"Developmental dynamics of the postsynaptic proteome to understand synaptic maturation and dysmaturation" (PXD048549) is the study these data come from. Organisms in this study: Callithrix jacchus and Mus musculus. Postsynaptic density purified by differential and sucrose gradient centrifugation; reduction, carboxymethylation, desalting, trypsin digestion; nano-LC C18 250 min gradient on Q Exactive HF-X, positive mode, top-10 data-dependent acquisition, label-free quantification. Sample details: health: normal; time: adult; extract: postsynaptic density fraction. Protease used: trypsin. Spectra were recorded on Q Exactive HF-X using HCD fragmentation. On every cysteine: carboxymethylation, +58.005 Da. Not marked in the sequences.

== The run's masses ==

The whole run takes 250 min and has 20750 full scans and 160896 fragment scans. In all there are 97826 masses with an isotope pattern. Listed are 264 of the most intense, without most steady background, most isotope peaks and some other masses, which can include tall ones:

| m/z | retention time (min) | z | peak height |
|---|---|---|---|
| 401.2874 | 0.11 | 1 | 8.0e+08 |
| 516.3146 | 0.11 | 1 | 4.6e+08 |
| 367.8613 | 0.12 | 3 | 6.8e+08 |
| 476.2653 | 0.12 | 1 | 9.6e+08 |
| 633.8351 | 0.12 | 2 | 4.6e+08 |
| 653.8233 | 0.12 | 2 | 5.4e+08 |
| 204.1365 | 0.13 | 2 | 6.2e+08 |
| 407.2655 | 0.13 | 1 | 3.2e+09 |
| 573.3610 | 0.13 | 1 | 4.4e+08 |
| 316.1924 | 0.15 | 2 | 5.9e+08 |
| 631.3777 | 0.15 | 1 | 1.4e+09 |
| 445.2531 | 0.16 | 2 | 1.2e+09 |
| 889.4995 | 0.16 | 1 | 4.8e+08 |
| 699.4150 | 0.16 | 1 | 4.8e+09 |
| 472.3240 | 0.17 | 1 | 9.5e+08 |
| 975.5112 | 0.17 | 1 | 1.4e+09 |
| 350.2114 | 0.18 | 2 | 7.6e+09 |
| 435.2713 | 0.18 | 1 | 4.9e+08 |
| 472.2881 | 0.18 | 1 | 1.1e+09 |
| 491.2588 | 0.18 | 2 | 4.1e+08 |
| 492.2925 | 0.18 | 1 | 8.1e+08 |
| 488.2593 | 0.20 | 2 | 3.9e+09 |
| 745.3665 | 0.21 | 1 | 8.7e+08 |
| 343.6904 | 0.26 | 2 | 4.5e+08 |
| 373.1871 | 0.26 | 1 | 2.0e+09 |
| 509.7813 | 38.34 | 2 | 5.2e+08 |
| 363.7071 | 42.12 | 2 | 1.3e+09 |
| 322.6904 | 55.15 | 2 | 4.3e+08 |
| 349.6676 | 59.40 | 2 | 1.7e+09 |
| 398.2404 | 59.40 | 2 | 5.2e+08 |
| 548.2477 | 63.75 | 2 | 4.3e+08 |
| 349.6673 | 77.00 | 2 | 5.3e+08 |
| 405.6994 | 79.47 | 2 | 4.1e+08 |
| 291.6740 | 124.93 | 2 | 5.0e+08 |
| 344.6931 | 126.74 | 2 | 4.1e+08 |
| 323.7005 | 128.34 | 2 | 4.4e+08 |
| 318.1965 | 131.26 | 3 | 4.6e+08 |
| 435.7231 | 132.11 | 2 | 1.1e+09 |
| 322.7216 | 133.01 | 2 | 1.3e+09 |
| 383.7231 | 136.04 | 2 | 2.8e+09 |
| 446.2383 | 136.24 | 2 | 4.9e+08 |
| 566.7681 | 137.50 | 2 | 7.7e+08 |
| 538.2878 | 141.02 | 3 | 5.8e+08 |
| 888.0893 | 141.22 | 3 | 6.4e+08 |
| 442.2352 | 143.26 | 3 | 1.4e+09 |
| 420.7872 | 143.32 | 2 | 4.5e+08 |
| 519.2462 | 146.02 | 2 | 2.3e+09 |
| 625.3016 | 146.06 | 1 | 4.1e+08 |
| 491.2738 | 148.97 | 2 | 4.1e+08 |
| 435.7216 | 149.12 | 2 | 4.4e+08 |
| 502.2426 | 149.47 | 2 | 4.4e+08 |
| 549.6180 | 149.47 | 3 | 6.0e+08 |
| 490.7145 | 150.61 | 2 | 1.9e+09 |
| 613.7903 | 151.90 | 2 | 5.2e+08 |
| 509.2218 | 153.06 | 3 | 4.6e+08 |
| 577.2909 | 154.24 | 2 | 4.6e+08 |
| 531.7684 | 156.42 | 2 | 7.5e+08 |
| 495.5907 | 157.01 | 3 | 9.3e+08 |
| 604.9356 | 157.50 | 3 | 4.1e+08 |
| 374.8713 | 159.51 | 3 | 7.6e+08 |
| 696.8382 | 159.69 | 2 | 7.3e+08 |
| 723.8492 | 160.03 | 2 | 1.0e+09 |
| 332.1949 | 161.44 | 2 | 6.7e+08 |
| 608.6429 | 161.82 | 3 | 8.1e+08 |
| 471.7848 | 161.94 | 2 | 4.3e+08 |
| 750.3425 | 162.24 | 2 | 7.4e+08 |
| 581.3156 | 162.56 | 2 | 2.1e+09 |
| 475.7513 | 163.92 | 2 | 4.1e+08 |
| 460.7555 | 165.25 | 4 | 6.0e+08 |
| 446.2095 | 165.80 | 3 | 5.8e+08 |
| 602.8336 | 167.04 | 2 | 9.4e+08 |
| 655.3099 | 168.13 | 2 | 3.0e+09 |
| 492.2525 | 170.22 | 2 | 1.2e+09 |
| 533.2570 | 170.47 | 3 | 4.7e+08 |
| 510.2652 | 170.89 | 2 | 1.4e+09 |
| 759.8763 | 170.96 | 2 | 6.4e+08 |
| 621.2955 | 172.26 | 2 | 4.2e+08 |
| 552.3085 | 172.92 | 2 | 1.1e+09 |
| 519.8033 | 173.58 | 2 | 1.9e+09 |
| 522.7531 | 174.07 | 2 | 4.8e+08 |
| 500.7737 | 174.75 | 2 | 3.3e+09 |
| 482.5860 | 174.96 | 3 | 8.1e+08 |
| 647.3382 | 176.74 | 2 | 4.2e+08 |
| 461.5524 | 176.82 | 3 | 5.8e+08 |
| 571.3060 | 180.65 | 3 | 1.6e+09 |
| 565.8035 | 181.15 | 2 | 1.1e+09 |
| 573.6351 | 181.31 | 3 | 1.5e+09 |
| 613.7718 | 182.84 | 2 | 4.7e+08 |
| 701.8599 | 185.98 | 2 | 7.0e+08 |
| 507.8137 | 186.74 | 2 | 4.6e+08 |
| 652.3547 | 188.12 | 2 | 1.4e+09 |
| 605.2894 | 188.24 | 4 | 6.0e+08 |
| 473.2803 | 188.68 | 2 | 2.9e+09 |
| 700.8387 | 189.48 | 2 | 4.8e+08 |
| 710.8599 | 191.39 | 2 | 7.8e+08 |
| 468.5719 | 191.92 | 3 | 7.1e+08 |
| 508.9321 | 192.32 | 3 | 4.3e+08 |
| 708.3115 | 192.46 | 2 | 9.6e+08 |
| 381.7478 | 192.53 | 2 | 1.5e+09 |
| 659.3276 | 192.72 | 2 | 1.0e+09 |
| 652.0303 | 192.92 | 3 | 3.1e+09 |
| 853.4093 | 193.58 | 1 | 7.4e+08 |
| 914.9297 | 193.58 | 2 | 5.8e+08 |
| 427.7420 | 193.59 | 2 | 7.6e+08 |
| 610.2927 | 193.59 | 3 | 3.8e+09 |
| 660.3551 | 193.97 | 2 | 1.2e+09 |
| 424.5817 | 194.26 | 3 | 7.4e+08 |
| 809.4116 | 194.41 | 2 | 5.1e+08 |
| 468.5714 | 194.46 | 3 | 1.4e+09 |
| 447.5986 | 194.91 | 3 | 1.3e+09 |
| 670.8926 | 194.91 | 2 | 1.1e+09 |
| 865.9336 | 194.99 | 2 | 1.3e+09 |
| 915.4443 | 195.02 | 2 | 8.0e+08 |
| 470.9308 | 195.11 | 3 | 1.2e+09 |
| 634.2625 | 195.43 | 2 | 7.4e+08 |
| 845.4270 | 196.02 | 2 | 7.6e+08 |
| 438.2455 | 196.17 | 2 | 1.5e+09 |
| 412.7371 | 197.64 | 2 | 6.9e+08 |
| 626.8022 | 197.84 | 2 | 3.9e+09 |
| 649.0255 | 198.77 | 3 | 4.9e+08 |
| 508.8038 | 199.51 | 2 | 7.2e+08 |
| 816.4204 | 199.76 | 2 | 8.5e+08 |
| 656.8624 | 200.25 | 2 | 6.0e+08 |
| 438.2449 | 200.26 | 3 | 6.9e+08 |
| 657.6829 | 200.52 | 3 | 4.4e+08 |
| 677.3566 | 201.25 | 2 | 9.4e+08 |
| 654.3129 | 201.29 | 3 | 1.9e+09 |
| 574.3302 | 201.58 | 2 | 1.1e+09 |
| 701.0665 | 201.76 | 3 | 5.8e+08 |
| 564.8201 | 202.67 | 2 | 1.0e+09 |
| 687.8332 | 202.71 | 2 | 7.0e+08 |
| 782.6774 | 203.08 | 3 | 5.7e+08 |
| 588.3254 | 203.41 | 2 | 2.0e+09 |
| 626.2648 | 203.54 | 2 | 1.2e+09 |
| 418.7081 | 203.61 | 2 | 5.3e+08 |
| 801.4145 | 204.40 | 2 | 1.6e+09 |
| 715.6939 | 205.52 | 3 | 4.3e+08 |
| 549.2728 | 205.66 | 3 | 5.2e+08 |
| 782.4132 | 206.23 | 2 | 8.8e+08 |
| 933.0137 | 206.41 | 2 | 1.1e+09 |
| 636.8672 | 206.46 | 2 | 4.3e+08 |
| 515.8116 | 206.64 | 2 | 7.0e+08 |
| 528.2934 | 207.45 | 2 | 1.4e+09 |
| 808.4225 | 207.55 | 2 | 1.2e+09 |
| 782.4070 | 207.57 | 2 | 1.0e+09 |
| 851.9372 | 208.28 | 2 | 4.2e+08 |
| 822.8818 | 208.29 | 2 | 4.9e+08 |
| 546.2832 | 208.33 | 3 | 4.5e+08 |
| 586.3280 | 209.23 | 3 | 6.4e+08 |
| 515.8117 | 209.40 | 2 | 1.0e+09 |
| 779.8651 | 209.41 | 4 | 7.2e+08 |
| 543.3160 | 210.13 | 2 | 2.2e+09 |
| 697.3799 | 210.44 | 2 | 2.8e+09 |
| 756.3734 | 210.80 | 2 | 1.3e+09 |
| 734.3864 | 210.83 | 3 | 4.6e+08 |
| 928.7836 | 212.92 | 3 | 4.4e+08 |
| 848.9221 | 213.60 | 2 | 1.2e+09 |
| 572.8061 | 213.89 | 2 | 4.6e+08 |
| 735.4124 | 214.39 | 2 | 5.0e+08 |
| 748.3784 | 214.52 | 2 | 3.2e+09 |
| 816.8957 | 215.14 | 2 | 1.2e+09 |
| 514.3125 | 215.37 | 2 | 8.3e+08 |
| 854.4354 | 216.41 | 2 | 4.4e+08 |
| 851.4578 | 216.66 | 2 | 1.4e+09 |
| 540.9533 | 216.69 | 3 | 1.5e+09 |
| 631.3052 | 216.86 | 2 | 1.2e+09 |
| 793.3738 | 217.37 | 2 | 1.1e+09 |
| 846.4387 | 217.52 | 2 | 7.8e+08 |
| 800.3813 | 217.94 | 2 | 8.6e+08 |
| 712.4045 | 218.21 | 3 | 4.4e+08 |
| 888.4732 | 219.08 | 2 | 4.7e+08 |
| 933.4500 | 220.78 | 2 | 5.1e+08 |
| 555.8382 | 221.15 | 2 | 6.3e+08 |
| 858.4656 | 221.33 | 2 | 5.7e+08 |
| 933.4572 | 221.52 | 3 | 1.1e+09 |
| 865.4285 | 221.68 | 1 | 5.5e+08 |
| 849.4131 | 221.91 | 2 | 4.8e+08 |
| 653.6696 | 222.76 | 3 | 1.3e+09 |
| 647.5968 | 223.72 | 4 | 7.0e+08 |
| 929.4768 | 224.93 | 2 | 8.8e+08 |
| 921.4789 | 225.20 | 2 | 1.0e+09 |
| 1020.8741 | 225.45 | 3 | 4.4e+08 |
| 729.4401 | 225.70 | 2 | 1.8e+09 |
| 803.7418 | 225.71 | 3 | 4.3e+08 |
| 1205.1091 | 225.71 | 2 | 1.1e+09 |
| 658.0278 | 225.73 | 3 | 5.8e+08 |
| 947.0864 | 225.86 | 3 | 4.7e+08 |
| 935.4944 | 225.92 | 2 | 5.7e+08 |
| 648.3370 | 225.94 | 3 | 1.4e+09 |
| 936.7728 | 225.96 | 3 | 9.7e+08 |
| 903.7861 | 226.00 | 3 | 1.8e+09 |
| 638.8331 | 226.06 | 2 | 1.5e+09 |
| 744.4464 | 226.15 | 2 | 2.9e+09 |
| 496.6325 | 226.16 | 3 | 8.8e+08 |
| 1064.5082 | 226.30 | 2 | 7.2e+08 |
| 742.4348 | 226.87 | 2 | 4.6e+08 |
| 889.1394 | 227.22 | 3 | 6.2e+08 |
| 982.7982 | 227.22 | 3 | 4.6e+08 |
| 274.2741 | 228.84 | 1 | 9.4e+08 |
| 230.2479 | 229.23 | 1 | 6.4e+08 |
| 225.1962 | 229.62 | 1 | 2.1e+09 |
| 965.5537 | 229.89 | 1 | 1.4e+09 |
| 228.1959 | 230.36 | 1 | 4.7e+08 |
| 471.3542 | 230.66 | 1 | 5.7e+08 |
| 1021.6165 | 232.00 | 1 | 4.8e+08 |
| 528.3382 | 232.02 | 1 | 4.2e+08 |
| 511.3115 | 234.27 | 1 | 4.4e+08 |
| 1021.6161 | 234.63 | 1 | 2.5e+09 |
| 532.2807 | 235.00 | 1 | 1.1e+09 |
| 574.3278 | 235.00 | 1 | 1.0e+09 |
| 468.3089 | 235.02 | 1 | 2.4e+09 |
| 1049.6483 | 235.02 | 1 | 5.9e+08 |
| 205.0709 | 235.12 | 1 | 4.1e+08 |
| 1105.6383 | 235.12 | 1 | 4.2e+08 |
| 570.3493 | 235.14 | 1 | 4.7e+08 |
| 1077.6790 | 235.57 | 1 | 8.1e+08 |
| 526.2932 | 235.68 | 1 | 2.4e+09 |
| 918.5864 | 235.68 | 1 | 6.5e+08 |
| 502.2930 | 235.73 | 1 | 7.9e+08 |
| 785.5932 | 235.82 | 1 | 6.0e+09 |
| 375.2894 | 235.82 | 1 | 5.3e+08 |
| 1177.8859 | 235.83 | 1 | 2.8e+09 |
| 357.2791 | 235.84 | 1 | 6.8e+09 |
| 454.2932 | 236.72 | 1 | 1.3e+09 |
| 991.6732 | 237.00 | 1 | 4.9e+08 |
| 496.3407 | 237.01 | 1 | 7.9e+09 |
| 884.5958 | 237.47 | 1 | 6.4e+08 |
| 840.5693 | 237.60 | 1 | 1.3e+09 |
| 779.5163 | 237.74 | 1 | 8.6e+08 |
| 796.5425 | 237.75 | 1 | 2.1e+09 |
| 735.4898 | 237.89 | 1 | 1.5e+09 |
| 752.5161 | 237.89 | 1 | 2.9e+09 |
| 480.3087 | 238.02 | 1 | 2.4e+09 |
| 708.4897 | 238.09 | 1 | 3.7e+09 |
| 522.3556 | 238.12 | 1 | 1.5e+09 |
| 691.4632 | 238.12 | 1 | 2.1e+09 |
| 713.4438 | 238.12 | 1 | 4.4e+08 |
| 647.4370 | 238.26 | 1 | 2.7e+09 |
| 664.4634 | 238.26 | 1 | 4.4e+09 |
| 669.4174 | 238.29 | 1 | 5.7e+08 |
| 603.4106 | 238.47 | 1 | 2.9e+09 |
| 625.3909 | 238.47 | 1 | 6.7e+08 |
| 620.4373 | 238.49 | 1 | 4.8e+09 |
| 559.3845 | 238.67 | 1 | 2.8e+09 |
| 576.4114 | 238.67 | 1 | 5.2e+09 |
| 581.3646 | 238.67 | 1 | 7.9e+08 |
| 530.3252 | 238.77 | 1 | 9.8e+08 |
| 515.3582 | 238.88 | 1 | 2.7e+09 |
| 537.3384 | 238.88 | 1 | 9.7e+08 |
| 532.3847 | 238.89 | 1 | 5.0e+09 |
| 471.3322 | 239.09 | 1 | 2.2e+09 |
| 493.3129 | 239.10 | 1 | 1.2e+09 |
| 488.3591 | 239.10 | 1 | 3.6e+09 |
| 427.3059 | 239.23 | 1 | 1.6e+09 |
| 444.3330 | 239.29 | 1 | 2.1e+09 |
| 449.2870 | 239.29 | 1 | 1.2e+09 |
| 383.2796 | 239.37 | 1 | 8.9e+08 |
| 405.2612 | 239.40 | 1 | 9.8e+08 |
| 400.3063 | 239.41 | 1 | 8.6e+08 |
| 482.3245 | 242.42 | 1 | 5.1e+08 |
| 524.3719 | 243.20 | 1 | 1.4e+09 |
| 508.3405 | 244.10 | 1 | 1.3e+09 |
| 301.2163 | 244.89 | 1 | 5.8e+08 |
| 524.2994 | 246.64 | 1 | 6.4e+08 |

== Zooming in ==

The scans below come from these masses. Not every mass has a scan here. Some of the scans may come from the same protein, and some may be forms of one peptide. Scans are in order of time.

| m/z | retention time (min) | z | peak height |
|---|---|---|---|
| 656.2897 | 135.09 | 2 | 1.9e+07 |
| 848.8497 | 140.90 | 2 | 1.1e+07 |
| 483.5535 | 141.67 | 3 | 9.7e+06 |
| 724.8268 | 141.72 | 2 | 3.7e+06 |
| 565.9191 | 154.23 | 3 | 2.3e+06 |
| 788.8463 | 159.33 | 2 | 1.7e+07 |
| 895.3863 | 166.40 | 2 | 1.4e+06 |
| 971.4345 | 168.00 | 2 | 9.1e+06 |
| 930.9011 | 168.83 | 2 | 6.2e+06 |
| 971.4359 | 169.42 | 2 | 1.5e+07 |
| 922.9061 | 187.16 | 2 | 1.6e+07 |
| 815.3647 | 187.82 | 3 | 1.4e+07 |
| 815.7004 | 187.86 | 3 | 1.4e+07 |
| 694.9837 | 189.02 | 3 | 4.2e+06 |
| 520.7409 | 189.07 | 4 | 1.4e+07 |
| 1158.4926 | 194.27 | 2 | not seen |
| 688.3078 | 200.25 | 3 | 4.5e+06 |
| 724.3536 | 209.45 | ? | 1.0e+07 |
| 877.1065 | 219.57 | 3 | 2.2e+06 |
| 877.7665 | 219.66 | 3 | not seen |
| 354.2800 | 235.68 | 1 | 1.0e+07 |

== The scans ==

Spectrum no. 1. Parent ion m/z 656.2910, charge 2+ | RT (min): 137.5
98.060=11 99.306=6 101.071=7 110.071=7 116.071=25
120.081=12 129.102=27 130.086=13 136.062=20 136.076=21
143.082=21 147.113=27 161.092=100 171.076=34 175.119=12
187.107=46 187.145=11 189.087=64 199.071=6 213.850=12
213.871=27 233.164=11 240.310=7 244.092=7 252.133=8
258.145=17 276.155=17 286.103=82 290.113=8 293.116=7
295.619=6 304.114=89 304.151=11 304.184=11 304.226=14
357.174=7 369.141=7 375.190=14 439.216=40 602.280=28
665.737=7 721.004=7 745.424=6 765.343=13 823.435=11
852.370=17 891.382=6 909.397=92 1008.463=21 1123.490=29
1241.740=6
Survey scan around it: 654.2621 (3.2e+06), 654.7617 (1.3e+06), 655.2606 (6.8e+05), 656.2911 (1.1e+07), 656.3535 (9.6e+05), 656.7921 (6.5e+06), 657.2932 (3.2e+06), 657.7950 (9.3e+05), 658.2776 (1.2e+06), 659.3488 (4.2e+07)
Leading candidate: TSDVGSYYYEK, 99%
From: Microtubule associated protein 1B (MAP1B, F6RH40)
Annotation:
mz,ion
129.10,y1-18
130.09,y1-17
136.08,immonium Y
147.11,y1
161.09,a2
171.08,b2-18
189.09,b2
258.15,y2-18
276.16,y2
286.10,b3-18
304.11,b3
439.22,y3
602.28,y4
765.34,y5
852.37,y6
891.38,y7-18
909.40,y7
1008.46,y8
1123.49,y9

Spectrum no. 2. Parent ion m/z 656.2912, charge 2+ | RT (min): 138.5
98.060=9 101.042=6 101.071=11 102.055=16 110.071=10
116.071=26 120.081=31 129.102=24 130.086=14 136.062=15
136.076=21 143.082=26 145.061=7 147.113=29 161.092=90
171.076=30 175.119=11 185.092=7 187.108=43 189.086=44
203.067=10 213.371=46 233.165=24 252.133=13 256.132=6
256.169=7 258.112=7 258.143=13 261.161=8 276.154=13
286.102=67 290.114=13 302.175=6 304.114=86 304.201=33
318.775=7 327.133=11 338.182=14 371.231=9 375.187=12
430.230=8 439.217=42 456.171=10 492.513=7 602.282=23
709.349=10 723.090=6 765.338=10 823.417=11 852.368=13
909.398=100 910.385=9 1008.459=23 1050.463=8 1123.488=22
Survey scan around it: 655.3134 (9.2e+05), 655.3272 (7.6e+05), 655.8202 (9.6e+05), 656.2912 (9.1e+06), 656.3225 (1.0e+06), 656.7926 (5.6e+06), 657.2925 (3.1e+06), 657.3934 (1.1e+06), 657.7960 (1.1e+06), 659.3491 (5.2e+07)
The same precursor as scan 1. Shared peaks include scan 1's y2, y3, y4, y5, y6, y7, y8 and y9.
Leading candidate: TSDVGSYYYEK, 99%
From: Microtubule associated protein 1B (MAP1B, F6RH40)
Annotation:
mz,ion
102.06,immonium E
129.10,y1-18
130.09,y1-17
136.08,immonium Y
145.06,int GS
147.11,y1
161.09,a2
171.08,b2-18
189.09,b2
203.07,int SD
258.14,y2-18
276.15,y2
286.10,b3-18
304.11,b3
327.13,int YY
439.22,y3
456.17,int YYE
602.28,y4
765.34,y5
852.37,y6
909.40,y7
1008.46,y8
1123.49,y9

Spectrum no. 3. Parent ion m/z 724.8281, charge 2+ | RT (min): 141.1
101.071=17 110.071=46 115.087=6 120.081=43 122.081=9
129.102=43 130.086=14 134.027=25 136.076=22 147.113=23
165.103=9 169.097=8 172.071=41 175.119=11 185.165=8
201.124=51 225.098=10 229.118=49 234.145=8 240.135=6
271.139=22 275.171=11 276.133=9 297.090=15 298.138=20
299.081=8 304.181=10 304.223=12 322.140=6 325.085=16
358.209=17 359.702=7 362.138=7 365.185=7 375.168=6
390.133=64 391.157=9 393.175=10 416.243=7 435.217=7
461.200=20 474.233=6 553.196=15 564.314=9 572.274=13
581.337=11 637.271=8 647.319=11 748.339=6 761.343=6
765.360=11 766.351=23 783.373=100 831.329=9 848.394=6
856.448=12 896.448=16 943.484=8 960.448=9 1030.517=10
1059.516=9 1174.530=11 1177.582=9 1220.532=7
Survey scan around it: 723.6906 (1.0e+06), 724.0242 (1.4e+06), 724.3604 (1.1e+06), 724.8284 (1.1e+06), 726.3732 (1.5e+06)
Leading candidate: DLCYIPNHSNSK, 99%
From: Microtubule associated protein 1B (MAP1B, F6RH40)
Annotation:
mz,ion
110.07,immonium H
129.10,y1-18
130.09,y1-17
136.08,immonium Y
147.11,y1
201.12,a2
225.10,int HS
229.12,b2
234.15,y2
297.09,int CY-28
325.09,int CY
362.14,a3
390.13,b3
435.22,y4
553.20,b4
572.27,y5
637.27,int PNHSNS
765.36,y7-18
766.35,y7-17
783.37,y7
896.45,y8
1059.52,y9
1220.53,y10

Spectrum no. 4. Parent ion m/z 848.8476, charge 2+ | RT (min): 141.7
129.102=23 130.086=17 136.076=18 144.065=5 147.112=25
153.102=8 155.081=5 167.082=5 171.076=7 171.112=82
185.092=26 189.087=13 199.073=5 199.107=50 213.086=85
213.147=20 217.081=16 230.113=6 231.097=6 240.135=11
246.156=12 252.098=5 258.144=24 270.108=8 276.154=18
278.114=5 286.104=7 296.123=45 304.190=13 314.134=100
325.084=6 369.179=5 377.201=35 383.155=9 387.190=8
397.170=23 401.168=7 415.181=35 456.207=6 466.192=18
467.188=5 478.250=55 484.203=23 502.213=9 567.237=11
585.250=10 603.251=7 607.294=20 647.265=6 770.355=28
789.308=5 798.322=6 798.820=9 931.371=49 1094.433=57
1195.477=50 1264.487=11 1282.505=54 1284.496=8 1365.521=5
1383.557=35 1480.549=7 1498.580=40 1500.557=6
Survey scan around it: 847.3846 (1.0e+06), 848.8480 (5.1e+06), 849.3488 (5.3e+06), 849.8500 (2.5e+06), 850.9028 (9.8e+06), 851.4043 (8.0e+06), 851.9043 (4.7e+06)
Leading candidate: TPDTSTYCYETTEK, 99%
From: Microtubule associated protein 1B (MAP1B, F6RH40)
Annotation:
mz,ion
129.10,y1-18
130.09,y1-17
136.08,immonium Y
147.11,y1
171.08,int TS-18
171.11,a2
185.09,int PD-28
189.09,int TS
199.07,int DT-18
199.11,b2
213.09,int PD
217.08,int DT
231.10,int ET
258.14,y2-18
276.15,y2
296.12,b3-18
314.13,b3
325.08,int YC
377.20,y3
387.19,a4
397.17,b4-18
401.17,int PDTS
415.18,b4
466.19,y7(2+)
478.25,y4
484.20,b5-18
502.21,b5
585.25,b6-18
607.29,y5
770.36,y6
798.32,y13(2+)
798.82,y13(2+) M+1
931.37,y7
1094.43,y8
1195.48,y9
1282.51,y10
1383.56,y11
1498.58,y12

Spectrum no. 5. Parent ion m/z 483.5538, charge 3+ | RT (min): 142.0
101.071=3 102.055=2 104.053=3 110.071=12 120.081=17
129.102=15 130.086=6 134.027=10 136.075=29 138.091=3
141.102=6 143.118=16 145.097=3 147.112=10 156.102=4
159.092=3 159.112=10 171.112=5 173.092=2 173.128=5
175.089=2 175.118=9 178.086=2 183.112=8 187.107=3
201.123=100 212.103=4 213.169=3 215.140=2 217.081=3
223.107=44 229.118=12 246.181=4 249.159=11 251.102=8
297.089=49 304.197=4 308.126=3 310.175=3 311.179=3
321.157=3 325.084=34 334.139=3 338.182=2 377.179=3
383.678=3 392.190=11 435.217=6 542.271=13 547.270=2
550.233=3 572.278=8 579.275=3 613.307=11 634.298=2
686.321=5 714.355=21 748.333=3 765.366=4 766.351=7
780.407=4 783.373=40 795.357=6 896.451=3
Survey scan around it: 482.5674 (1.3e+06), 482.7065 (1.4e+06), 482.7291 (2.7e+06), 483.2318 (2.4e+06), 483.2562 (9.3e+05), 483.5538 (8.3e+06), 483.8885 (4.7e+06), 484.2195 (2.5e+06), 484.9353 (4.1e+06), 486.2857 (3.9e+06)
Same neutral mass as scan 3, in a different charge state. Shared peaks include scan 3's b2, y1, y4, y5, y7 and y8.
Leading candidate: DLCYIPNHSNSK, 99%
From: Microtubule associated protein 1B (MAP1B, F6RH40)
Annotation:
mz,ion
110.07,immonium H
129.10,y1-18
130.09,y1-17
136.08,immonium Y
147.11,y1
201.12,a2
229.12,b2
383.68,y7-17(2+)
392.19,y7(2+)
435.22,y4
550.23,int PNHSN
572.28,y5
686.32,y6
765.37,y7-18
766.35,y7-17
783.37,y7
896.45,y8

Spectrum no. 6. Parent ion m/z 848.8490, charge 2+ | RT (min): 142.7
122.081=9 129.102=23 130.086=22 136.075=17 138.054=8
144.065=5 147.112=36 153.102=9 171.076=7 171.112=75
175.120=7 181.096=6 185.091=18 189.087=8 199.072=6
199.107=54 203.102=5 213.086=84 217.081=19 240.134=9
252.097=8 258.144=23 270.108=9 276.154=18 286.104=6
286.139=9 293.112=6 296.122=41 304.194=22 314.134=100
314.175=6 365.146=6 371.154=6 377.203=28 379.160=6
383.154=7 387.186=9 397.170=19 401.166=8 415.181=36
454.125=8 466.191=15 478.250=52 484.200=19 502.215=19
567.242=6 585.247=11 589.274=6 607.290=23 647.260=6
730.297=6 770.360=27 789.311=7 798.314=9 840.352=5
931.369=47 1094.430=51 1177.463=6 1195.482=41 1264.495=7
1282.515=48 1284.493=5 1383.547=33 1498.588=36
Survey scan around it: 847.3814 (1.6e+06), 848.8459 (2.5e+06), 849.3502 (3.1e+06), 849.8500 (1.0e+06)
Same precursor as scan 4. The peaks in common include scan 4's y7, y7(2+), y8, y9, y10, y11, y12 and y13(2+).
Leading candidate: TPDTSTYCYETTEK, 99%
From: Microtubule associated protein 1B (MAP1B, F6RH40)
Annotation:
mz,ion
129.10,y1-18
130.09,y1-17
136.08,immonium Y
147.11,y1
171.08,int TS-18
171.11,a2
181.10,b2-18
185.09,int PD-28
189.09,int TS
199.07,int DT-18
199.11,b2
203.10,int TT
213.09,int PD
217.08,int DT
258.14,y2-18
276.15,y2
286.14,a3
293.11,int YE
296.12,b3-18
314.13,b3
377.20,y3
387.19,a4
397.17,b4-18
401.17,int PDTS
415.18,b4
454.13,int CYE
466.19,y7(2+)
478.25,y4
484.20,b5-18
502.22,b5
585.25,b6-18
589.27,y5-18
607.29,y5
770.36,y6
789.31,y13-18(2+)
798.31,y13(2+)
931.37,y7
1094.43,y8
1177.46,y9-18
1195.48,y9
1264.50,y10-18
1282.52,y10
1383.55,y11
1498.59,y12

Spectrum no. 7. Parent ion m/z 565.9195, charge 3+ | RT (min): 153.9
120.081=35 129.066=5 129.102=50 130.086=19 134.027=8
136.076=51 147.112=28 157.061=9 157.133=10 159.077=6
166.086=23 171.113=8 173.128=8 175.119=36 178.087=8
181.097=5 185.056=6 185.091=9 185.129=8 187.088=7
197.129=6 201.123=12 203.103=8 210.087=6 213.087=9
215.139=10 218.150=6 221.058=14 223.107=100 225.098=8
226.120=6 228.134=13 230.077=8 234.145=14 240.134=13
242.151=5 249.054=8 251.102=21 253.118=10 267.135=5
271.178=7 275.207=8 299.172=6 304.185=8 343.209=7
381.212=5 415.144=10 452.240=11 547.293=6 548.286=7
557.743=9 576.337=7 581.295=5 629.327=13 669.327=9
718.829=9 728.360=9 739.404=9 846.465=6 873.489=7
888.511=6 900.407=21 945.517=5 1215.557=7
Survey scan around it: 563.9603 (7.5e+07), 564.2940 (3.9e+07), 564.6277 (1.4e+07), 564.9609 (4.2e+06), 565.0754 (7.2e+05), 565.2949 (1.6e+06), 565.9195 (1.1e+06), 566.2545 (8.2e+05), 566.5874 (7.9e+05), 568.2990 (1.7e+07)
Leading candidate: SYETSDLCYTAEKK, 99%
From: Microtubule associated protein 1B (MAP1B, F6RH40)
Annotation:
mz,ion
129.10,y1-18
130.09,y1-17
136.08,immonium Y
147.11,y1
223.11,a2
251.10,b2
275.21,y2
576.34,y5
739.40,y6
900.41,y7
1215.56,y10

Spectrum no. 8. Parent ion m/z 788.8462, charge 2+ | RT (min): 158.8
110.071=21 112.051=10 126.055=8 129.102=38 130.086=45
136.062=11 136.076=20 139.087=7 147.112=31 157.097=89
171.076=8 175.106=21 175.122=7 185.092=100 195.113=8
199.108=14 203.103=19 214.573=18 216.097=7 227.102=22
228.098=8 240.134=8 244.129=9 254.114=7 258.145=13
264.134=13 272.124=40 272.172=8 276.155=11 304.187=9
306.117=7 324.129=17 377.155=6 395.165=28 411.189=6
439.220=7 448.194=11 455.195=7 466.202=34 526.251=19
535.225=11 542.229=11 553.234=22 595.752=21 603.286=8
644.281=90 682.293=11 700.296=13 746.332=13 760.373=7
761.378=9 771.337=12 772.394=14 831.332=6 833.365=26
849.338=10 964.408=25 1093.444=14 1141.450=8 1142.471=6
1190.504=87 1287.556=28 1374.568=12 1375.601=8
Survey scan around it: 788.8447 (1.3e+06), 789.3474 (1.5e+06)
Leading candidate: TTSPPEMSGYSYEK, 99%
From: Microtubule associated protein 1B (MAP1B, F6RH40)
Annotation:
mz,ion
129.10,y1-18
130.09,y1-17
136.08,immonium Y
147.11,y1
175.11,a2
185.09,b2-18
195.11,int PP
199.11,int PE-28
203.10,b2
227.10,int PE
258.15,y2-18
272.12,b3-18
276.16,y2
411.19,int SPPE
439.22,y3
455.20,int PPEM
526.25,y4
542.23,int PPEMS
595.75,y10(2+)
644.28,y11(2+)
746.33,y6
833.37,y7
964.41,y8
1093.44,y9
1190.50,y10
1287.56,y11

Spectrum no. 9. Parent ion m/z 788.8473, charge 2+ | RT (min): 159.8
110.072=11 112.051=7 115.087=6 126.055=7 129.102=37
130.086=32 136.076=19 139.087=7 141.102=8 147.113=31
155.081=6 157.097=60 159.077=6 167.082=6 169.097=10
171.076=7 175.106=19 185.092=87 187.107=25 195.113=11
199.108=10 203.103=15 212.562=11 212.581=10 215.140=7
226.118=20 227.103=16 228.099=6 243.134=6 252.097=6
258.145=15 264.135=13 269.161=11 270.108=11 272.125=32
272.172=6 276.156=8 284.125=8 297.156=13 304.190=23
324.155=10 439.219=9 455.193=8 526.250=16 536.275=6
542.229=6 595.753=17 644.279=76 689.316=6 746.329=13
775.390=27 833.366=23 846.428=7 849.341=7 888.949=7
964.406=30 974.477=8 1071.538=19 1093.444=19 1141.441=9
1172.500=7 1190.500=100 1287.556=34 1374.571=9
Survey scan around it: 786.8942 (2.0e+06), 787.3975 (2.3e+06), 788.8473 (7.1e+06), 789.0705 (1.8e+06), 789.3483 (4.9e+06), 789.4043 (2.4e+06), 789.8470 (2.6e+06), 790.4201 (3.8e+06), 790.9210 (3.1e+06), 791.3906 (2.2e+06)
The same precursor as scan 8. Shared peaks include scan 8's y6, y7, y8, y9, y10, y10(2+), y11 and y11(2+).
Leading candidate: TTSPPEMSGYSYEK, 99%
From: Microtubule associated protein 1B (MAP1B, F6RH40)
Annotation:
mz,ion
129.10,y1-18
130.09,y1-17
136.08,immonium Y
147.11,y1
175.11,a2
185.09,b2-18
195.11,int PP
199.11,int PE-28
203.10,b2
227.10,int PE
258.15,y2-18
272.13,b3-18
276.16,y2
324.16,int PPE
439.22,y3
455.19,int PPEM
526.25,y4
542.23,int PPEMS
595.75,y10(2+)
644.28,y11(2+)
689.32,y5
746.33,y6
833.37,y7
964.41,y8
1093.44,y9
1172.50,y10-18
1190.50,y10
1287.56,y11
1374.57,y12

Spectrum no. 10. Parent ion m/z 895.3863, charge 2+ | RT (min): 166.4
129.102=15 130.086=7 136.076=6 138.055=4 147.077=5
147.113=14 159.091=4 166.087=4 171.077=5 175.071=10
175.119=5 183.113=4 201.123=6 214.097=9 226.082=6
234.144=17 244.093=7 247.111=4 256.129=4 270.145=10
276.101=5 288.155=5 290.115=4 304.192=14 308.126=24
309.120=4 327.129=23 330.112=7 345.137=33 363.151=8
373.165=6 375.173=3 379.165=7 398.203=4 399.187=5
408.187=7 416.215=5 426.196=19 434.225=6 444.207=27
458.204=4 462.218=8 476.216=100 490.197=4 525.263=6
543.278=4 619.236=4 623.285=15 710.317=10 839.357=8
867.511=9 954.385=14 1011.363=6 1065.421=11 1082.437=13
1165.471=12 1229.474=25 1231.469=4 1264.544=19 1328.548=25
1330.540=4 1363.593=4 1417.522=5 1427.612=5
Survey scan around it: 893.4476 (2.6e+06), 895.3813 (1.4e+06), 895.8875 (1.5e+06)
Leading candidate: SSSTVVM(+15.99)QDESFPACK, 99%
From: Microtubule associated protein 1B (MAP1B, F6RH40) (or a close relative)
Annotation:
mz,ion
129.10,y1-18
130.09,y1-17
147.08,a2
147.11,y1
175.07,b2
183.11,int TV-18
201.12,int TV
244.09,b3-18
247.11,int VM(+15.99)
270.15,int STV-18
276.10,int M(+15.99)Q
288.16,int STV
290.12,y2-18
308.13,y2
330.11,int PAC
345.14,b4-18
363.15,b4
379.17,y3
434.23,a5
444.21,b5-18
458.20,y4-18
462.22,b5
476.22,y4
490.20,int VM(+15.99)QD
543.28,b6-18
623.29,y5
710.32,y6
839.36,y7
954.39,y8
1065.42,y9-17
1082.44,y9
1229.47,y10
1264.54,y11-64
1328.55,y11
1427.61,y12

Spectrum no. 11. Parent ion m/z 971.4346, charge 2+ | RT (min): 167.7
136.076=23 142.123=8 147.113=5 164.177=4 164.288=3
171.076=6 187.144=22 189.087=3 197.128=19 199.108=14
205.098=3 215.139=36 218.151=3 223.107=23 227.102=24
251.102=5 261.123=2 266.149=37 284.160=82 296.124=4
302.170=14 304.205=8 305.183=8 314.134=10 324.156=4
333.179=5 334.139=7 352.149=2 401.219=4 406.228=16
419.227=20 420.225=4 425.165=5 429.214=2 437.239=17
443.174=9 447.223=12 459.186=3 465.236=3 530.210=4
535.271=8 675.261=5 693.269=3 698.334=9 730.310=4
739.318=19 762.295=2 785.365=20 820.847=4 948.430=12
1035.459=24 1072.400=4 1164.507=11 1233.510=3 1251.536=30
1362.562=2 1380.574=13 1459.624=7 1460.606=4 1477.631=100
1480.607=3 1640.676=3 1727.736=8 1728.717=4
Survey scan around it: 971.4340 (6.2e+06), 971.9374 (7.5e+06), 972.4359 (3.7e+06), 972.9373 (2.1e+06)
Leading candidate: ITSYPESESYSYETSAK, 99%
From: Microtubule associated protein 1B (MAP1B, F6RH40)
Annotation:
mz,ion
136.08,immonium Y
147.11,y1
171.08,int TS-18
187.14,a2
189.09,int TS
197.13,b2-18
199.11,int PE-28
215.14,b2
218.15,y2
223.11,int SY-28
227.10,int PE
251.10,int SY
261.12,int YP
284.16,b3-18
296.12,int PES-18
302.17,b3
305.18,y3
314.13,int PES
334.14,int TSY-18
352.15,int TSY
406.23,y4
437.24,a4
443.17,int PESE
447.22,b4-18
465.24,b4
530.21,int PESES
535.27,y5
693.27,int PESESY
698.33,y6
730.31,y13-18(2+)
739.32,y13(2+)
785.37,y7
820.85,y14(2+)
948.43,y8
1035.46,y9
1164.51,y10
1233.51,y11-18
1251.54,y11
1362.56,y12-18
1380.57,y12
1459.62,y13-18
1460.61,y13-17
1477.63,y13
1640.68,y14
1727.74,y15

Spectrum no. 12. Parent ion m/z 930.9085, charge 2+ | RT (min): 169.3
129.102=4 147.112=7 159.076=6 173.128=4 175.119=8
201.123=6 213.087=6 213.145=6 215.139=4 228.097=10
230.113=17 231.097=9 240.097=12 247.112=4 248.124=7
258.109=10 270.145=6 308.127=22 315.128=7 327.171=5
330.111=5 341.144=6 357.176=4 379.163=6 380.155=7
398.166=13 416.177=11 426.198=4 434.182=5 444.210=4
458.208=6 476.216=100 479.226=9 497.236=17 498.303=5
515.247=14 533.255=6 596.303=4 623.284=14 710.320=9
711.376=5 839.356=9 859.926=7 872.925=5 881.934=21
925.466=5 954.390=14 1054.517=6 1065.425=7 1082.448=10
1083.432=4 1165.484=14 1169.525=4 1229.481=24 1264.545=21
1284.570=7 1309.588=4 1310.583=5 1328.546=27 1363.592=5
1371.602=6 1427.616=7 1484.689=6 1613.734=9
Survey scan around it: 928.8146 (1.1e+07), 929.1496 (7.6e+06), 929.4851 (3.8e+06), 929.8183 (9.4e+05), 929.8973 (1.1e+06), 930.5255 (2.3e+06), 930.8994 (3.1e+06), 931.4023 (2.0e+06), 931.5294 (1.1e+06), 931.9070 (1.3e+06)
Against scan 10, the neutral mass is about 71.04 Da heavier. The peaks in common include scan 10's y5, y6, y7, y8, y9, y10, y11 and y12. Moved by the same mass: that scan's b5 to 533.26 (b6 here).
Leading candidate: ASSSTVVM(+15.99)QDESFPACK, 99%
From: Microtubule associated protein 1B (MAP1B, F6RH40) (or a close relative)
Annotation:
mz,ion
129.10,y1-18
147.11,y1
159.08,b2
173.13,int TV-28
201.12,int TV
228.10,b3-18
247.11,int VM(+15.99)
308.13,y2
315.13,b4-18
330.11,int PAC
379.16,y3
416.18,b5-18
434.18,b5
458.21,y4-18
476.22,y4
515.25,b6-18
533.26,b6
623.28,y5
710.32,y6
839.36,y7
954.39,y8
1065.43,y9-17
1082.45,y9
1165.48,y10-64
1229.48,y10
1264.55,y11-64
1328.55,y11
1427.62,y12

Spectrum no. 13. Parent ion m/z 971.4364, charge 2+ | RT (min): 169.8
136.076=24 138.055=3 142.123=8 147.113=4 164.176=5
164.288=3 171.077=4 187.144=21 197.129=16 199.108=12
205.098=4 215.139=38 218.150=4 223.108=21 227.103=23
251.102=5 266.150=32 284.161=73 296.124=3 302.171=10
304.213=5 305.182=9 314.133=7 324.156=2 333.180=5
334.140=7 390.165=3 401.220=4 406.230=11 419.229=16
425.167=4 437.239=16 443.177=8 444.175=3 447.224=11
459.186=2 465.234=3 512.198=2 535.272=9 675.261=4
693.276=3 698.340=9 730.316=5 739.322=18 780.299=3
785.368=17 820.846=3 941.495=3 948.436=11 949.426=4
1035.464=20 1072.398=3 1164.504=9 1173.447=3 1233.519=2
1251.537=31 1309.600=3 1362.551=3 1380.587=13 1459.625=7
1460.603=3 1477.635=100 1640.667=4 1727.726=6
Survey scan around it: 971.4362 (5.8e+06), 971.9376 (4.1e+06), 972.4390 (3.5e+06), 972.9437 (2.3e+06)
Same precursor as scan 11, but 2 min later. The peaks in common include scan 11's y9, y10, y11, y12, y13, y13(2+), y14(2+) and y15.
Leading candidate: ITSYPESESYSYETSAK, 99%
From: Microtubule associated protein 1B (MAP1B, F6RH40)
Annotation:
mz,ion
136.08,immonium Y
147.11,y1
187.14,a2
197.13,b2-18
199.11,int PE-28
215.14,b2
218.15,y2
223.11,int SY-28
227.10,int PE
251.10,int SY
284.16,b3-18
296.12,int PES-18
302.17,b3
305.18,y3
314.13,int PES
390.17,int YPE
406.23,y4
437.24,a4
443.18,int PESE
447.22,b4-18
465.23,b4
535.27,y5
693.28,int PESESY
698.34,y6
730.32,y13-18(2+)
739.32,y13(2+)
785.37,y7
820.85,y14(2+)
948.44,y8
1035.46,y9
1164.50,y10
1233.52,y11-18
1251.54,y11
1380.59,y12
1459.63,y13-18
1460.60,y13-17
1477.64,y13
1727.73,y15

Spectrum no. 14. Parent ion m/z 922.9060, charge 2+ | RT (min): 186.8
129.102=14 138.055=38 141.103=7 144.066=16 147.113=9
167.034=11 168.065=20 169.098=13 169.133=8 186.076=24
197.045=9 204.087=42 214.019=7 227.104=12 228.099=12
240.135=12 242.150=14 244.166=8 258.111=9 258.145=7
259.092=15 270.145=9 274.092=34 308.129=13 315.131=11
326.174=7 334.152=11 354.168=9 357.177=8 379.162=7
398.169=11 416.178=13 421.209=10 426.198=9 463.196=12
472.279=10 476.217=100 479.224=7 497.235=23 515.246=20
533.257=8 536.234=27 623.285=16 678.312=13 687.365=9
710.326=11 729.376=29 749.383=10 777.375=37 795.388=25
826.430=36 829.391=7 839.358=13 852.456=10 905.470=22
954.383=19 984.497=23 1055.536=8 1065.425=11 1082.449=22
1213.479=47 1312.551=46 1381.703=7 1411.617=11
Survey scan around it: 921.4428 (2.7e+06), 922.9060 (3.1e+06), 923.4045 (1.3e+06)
Against scan 12, the neutral mass is about 16.01 Da lighter. The peaks in common include that scan's y2, y3, y4, y5, y6, y7, y8 and y9. Moved by the same mass: scan 12's y10 to 1213.48, y11 to 1312.55, y12 to 1411.62.
Leading candidate: ASSSTVVMQDESFPACK, 99%
From: Microtubule associated protein 1B (MAP1B, F6RH40) (or a close relative)
Annotation:
mz,ion
129.10,y1-18
147.11,y1
228.10,b3-18
308.13,y2
315.13,b4-18
379.16,y3
416.18,b5-18
476.22,y4
515.25,b6-18
533.26,b6
623.29,y5
710.33,y6
839.36,y7
954.38,y8
1065.43,y9-17
1082.45,y9
1213.48,y10
1312.55,y11
1411.62,y12

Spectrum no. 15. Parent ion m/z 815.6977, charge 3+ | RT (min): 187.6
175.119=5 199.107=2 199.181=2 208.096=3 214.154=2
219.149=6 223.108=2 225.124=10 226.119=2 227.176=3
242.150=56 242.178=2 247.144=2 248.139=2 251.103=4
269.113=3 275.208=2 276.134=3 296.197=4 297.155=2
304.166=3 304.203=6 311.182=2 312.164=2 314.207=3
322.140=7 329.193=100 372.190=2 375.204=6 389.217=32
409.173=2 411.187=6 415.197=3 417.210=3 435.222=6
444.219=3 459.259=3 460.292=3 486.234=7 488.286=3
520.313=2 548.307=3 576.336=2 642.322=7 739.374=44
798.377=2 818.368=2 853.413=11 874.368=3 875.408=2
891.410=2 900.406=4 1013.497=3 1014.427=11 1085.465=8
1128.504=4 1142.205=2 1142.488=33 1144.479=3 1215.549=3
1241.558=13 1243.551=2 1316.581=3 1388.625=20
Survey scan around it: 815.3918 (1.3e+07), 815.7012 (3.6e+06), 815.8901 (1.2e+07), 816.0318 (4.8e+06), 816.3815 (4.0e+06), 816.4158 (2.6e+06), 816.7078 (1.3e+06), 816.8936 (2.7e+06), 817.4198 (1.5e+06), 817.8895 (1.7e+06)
Leading candidate: TPQASTYSYETSDLCYTAEKK at M+1, 85%; alternatively none of these, 15%
From: Microtubule associated protein 1B (MAP1B, F6RH40)
Annotation:
mz,ion
199.11,b2
275.21,y2
576.34,y5
818.37,b8-18
900.41,y7
1013.50,y8
1128.50,b10
1215.55,y10
1316.58,b12

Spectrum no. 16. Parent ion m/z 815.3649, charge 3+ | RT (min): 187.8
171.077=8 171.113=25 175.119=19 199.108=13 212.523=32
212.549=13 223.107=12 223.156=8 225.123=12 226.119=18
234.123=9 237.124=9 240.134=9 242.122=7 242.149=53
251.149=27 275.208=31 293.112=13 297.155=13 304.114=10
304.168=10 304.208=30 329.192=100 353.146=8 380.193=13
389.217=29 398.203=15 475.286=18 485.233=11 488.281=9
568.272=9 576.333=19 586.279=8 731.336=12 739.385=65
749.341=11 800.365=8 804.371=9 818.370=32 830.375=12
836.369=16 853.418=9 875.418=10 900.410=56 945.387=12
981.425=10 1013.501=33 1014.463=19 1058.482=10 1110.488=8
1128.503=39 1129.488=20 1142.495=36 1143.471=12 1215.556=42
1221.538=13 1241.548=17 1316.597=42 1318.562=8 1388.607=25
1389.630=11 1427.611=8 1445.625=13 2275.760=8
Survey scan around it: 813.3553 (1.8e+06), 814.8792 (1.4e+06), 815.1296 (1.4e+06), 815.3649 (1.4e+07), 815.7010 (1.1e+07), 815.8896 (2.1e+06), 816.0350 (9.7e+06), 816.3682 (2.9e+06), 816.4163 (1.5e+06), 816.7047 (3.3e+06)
Against scan 7, the neutral mass is about 748.34 Da heavier. Shared peaks include scan 7's y2, y5, y7 and y10.
Leading candidate: TPQASTYSYETSDLCYTAEKK, 99%
From: Microtubule associated protein 1B (MAP1B, F6RH40)
Annotation:
mz,ion
171.11,a2
199.11,b2
226.12,int PQ
275.21,y2
293.11,int YE
297.16,int PQA
304.11,int TSD
380.19,b4-18
398.20,b4
475.29,y4
485.23,b5
568.27,b6-18
576.33,y5
586.28,b6
731.34,b7-18
739.39,y6
749.34,b7
818.37,b8-18
836.37,b8
900.41,y7
981.43,b9-18
1013.50,y8
1110.49,b10-18
1128.50,b10
1215.56,y10
1316.60,y11
1427.61,y12-18
1445.63,y12

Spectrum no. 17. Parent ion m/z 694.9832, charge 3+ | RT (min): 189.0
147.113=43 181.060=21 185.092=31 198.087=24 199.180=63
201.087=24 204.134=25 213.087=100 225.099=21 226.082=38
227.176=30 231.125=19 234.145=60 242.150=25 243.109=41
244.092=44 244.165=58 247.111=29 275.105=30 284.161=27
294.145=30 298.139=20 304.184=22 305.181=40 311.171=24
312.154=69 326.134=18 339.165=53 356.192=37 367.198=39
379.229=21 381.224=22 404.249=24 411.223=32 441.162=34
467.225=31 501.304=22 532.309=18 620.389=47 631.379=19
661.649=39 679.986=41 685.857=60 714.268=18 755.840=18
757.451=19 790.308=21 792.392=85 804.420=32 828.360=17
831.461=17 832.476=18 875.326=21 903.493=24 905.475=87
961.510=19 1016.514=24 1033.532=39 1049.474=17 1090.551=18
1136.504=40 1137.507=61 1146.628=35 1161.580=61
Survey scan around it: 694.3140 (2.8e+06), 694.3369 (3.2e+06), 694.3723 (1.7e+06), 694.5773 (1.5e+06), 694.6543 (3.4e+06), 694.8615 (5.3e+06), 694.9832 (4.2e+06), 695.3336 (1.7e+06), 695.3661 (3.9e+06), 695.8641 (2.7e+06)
Leading candidate: QDVDLCLVSSCEYKHPK at M+3, 90%
From: Microtubule associated protein 1B (MAP1B, F6RH40)
Annotation:
mz,ion
147.11,y1
226.08,b2-18
244.09,b2
244.17,y2
326.13,b3-17
381.22,y3
441.16,b4-17
1049.47,y8
1136.50,y9
1137.51,y9 M+1

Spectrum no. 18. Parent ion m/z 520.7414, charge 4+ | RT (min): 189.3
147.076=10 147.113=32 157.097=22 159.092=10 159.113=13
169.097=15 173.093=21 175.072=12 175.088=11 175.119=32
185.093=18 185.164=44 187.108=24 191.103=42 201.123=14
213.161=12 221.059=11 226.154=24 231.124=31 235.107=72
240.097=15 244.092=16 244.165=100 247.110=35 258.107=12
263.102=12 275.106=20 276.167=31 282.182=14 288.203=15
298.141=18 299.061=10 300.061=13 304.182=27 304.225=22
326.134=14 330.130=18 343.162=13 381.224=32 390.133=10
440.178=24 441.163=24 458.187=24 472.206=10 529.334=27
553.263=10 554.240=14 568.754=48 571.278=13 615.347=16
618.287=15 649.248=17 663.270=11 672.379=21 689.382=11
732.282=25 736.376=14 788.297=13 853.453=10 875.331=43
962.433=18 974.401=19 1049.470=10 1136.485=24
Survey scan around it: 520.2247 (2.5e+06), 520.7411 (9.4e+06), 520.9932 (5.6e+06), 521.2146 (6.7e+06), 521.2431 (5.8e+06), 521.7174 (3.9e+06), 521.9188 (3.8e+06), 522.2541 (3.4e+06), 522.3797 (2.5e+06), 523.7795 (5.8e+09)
Leading candidate: QDVDLCLVSSCEYKHPK, 99%
From: Microtubule associated protein 1B (MAP1B, F6RH40)
Annotation:
mz,ion
147.11,y1
226.15,y2-18
244.09,b2
244.17,y2
326.13,b3-17
330.13,int DVD
343.16,b3
381.22,y3
390.13,int DLC
440.18,b4-18
441.16,b4-17
458.19,b4
553.26,b5-18
554.24,b5-17
568.75,y9(2+)
571.28,b5
618.29,y10(2+)
672.38,y5
732.28,b6
962.43,y7
1049.47,y8

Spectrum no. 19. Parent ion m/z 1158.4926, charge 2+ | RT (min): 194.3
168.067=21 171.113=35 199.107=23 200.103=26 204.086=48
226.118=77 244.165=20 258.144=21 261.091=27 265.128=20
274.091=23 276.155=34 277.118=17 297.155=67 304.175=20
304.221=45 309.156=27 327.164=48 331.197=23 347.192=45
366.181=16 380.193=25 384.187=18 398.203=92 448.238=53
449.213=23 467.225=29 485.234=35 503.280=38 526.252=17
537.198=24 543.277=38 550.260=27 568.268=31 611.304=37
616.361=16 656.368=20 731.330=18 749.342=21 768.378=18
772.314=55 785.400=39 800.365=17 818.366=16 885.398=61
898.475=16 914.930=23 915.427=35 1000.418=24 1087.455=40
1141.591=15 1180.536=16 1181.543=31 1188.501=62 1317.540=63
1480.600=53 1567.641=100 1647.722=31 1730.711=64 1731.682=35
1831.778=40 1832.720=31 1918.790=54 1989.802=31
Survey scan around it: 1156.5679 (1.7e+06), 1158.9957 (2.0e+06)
Relative to scan 16, this peptide measures about 128.10 Da lighter. Recurring here: that scan's b2, b4, b5 and b7. Shifted by that mass: that scan's y4 to 347.19 (y3 here), y5 to 448.24 (y4 here), y7 to 772.31 (y6 here), y8 to 885.40 (y7 here), y10 to 1087.46 (y9 here).
Leading candidate: TPQASTYSYETSDLCYTAEK, 99%
From: Microtubule associated protein 1B (MAP1B, F6RH40)
Annotation:
mz,ion
171.11,a2
199.11,b2
200.10,int QA
226.12,int PQ
258.14,y2-18
276.16,y2
297.16,int PQA
309.16,b3-18
327.16,b3
347.19,y3
380.19,b4-18
384.19,int PQAS
398.20,b4
448.24,y4
467.23,b5-18
485.23,b5
568.27,b6-18
611.30,y5
731.33,b7-18
749.34,b7
772.31,y6
818.37,b8-18
885.40,y7
1000.42,y8
1087.46,y9
1188.50,y10
1317.54,y11
1480.60,y12
1567.64,y13
1730.71,y14
1831.78,y15
1918.79,y16
1989.80,y17

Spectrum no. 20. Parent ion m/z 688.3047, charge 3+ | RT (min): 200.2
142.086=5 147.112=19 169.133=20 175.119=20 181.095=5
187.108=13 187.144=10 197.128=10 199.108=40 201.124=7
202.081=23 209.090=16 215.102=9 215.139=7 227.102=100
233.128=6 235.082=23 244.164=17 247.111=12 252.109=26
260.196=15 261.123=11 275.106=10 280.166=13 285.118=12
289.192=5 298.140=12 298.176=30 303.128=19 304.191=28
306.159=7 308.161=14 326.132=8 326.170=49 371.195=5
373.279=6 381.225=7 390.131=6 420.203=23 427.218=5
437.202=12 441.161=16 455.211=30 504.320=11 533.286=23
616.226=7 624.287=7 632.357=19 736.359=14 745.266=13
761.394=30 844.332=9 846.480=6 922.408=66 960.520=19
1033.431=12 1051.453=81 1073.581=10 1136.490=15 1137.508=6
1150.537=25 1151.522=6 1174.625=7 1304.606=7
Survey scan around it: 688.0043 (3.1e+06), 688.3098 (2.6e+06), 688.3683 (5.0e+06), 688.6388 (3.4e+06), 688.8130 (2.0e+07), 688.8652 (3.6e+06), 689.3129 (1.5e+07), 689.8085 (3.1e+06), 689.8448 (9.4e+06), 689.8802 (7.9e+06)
Relative to scan 18, this peptide measures about 17.04 Da lighter. Recurring here: scan 18's y1, y2 and y3.
Leading candidate: (-17.03)-QDVDLCLVSSCEYKHPK, 90%
From: Microtubule associated protein 1B (MAP1B, F6RH40)
Annotation:
mz,ion
147.11,y1
244.16,y2
298.14,a3
326.13,b3
381.23,y3
441.16,b4
1136.49,y9

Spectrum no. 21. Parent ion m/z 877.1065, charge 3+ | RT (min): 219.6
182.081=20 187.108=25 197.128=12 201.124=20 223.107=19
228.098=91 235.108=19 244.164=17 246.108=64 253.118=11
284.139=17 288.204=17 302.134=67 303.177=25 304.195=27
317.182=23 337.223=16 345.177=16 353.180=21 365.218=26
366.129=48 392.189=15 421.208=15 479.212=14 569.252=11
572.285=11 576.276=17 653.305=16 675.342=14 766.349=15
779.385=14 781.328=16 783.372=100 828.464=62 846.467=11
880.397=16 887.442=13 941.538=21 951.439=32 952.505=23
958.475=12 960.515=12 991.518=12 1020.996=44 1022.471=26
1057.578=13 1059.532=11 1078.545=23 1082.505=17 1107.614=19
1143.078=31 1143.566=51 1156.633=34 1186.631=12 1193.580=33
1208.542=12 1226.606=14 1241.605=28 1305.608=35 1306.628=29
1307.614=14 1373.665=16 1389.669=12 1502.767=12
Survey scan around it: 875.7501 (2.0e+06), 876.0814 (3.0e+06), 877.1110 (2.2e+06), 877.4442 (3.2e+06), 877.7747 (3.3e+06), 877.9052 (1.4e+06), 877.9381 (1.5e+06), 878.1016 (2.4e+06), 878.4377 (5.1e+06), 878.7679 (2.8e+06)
Relative to scan 3, this peptide measures about 1180.66 Da heavier. Recurring here: that scan's y5, y7 and y9.
Leading candidate: SSAVPPGLPVYLDLCYIPNHSNSK, 60%; alternatively none of these, 40%
From: Microtubule associated protein 1B (MAP1B, F6RH40), if the peptide is right
Annotation:
mz,ion
228.10,b3-18
246.11,b3
317.18,a4
345.18,b4
365.22,int AVPP
392.19,y7(2+)
572.29,y5
766.35,y7-17
783.37,y7
1059.53,y9
1143.08,y20(2+)

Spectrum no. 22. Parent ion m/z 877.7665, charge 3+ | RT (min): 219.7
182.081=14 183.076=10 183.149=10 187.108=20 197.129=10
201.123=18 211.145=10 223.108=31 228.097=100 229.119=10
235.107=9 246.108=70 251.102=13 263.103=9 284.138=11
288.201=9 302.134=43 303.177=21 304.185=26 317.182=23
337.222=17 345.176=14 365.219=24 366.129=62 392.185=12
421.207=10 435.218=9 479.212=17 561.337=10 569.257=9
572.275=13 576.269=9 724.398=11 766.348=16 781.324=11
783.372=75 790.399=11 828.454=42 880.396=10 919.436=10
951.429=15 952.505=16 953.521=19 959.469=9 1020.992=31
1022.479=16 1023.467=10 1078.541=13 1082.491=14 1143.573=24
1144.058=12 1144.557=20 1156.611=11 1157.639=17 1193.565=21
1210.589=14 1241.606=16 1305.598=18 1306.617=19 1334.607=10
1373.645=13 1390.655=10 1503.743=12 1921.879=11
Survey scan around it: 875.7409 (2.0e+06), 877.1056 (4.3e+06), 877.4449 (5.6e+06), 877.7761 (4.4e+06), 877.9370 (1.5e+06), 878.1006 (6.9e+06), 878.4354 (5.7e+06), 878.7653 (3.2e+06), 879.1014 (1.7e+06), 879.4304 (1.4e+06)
Leading candidate: SSAVPPGLPVYLDLCYIPNHSNSK at M+2, 40%; alternatively SSAVPPGLPVYLDLCYIPN(+0.98)HSNSK at M+1, 15%; alternatively none of these, 45%
The 1 Da shift has two readings: isotope or deamidation.
From: Microtubule associated protein 1B (MAP1B, F6RH40), if the peptide is right
Annotation (first sequence):
mz,ion
228.10,b3-18
246.11,b3
317.18,a4
345.18,b4
365.22,int AVPP
392.19,y7(2+)
435.22,y4
561.34,int PPGLPV
572.28,y5
766.35,y7-17
783.37,y7

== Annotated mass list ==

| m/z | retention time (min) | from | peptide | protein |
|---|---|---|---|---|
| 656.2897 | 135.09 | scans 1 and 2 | TSDVGSYYYEK | MAP1B |
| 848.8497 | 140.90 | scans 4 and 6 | TPDTSTYCYETTEK | MAP1B |
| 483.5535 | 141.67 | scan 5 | DLCYIPNHSNSK | MAP1B |
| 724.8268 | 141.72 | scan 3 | DLCYIPNHSNSK | MAP1B |
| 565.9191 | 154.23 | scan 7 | SYETSDLCYTAEKK | MAP1B |
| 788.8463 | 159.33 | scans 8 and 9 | TTSPPEMSGYSYEK | MAP1B |
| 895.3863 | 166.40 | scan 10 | SSSTVVM(+15.99)QDESFPACK | MAP1B (or a close relative) |
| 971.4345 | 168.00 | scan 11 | ITSYPESESYSYETSAK | MAP1B |
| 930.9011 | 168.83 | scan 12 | ASSSTVVM(+15.99)QDESFPACK | MAP1B (or a close relative) |
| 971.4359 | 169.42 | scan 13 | ITSYPESESYSYETSAK | MAP1B |
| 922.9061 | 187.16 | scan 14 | ASSSTVVMQDESFPACK | MAP1B (or a close relative) |
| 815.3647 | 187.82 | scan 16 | TPQASTYSYETSDLCYTAEKK | MAP1B |
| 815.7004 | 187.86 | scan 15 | TPQASTYSYETSDLCYTAEKK at M+1 | MAP1B |
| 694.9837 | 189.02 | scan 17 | QDVDLCLVSSCEYKHPK at M+3 | MAP1B |
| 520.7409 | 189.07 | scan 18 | QDVDLCLVSSCEYKHPK | MAP1B |
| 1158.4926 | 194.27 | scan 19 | TPQASTYSYETSDLCYTAEK | MAP1B |
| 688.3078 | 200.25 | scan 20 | (-17.03)-QDVDLCLVSSCEYKHPK | MAP1B |
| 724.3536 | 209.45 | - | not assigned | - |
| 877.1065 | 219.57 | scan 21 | SSAVPPGLPVYLDLCYIPNHSNSK (uncertain) | MAP1B, if the peptide is right |
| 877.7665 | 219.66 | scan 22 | SSAVPPGLPVYLDLCYIPNHSNSK at M+2 (only a guess) | MAP1B, if the peptide is right |
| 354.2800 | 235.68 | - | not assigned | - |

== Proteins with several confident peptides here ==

- Scans 1, 2, 3, 4, 5, 6, 7, 8, 9, 10, 11, 12, 13, 14, 15, 16, 17, 18, 19 and 20: 11 peptides of Microtubule associated protein 1B (MAP1B, F6RH40). These scans cover residues 1769-1779, 1834-1847, 1885-1901, 1905-1918, 1922-1942, 1949-1965, 2230-2241 and 2320-2336 of its 2339 residues. 2 of the peptides could also come from a close relative. Scans 21 and 22 may belong here too.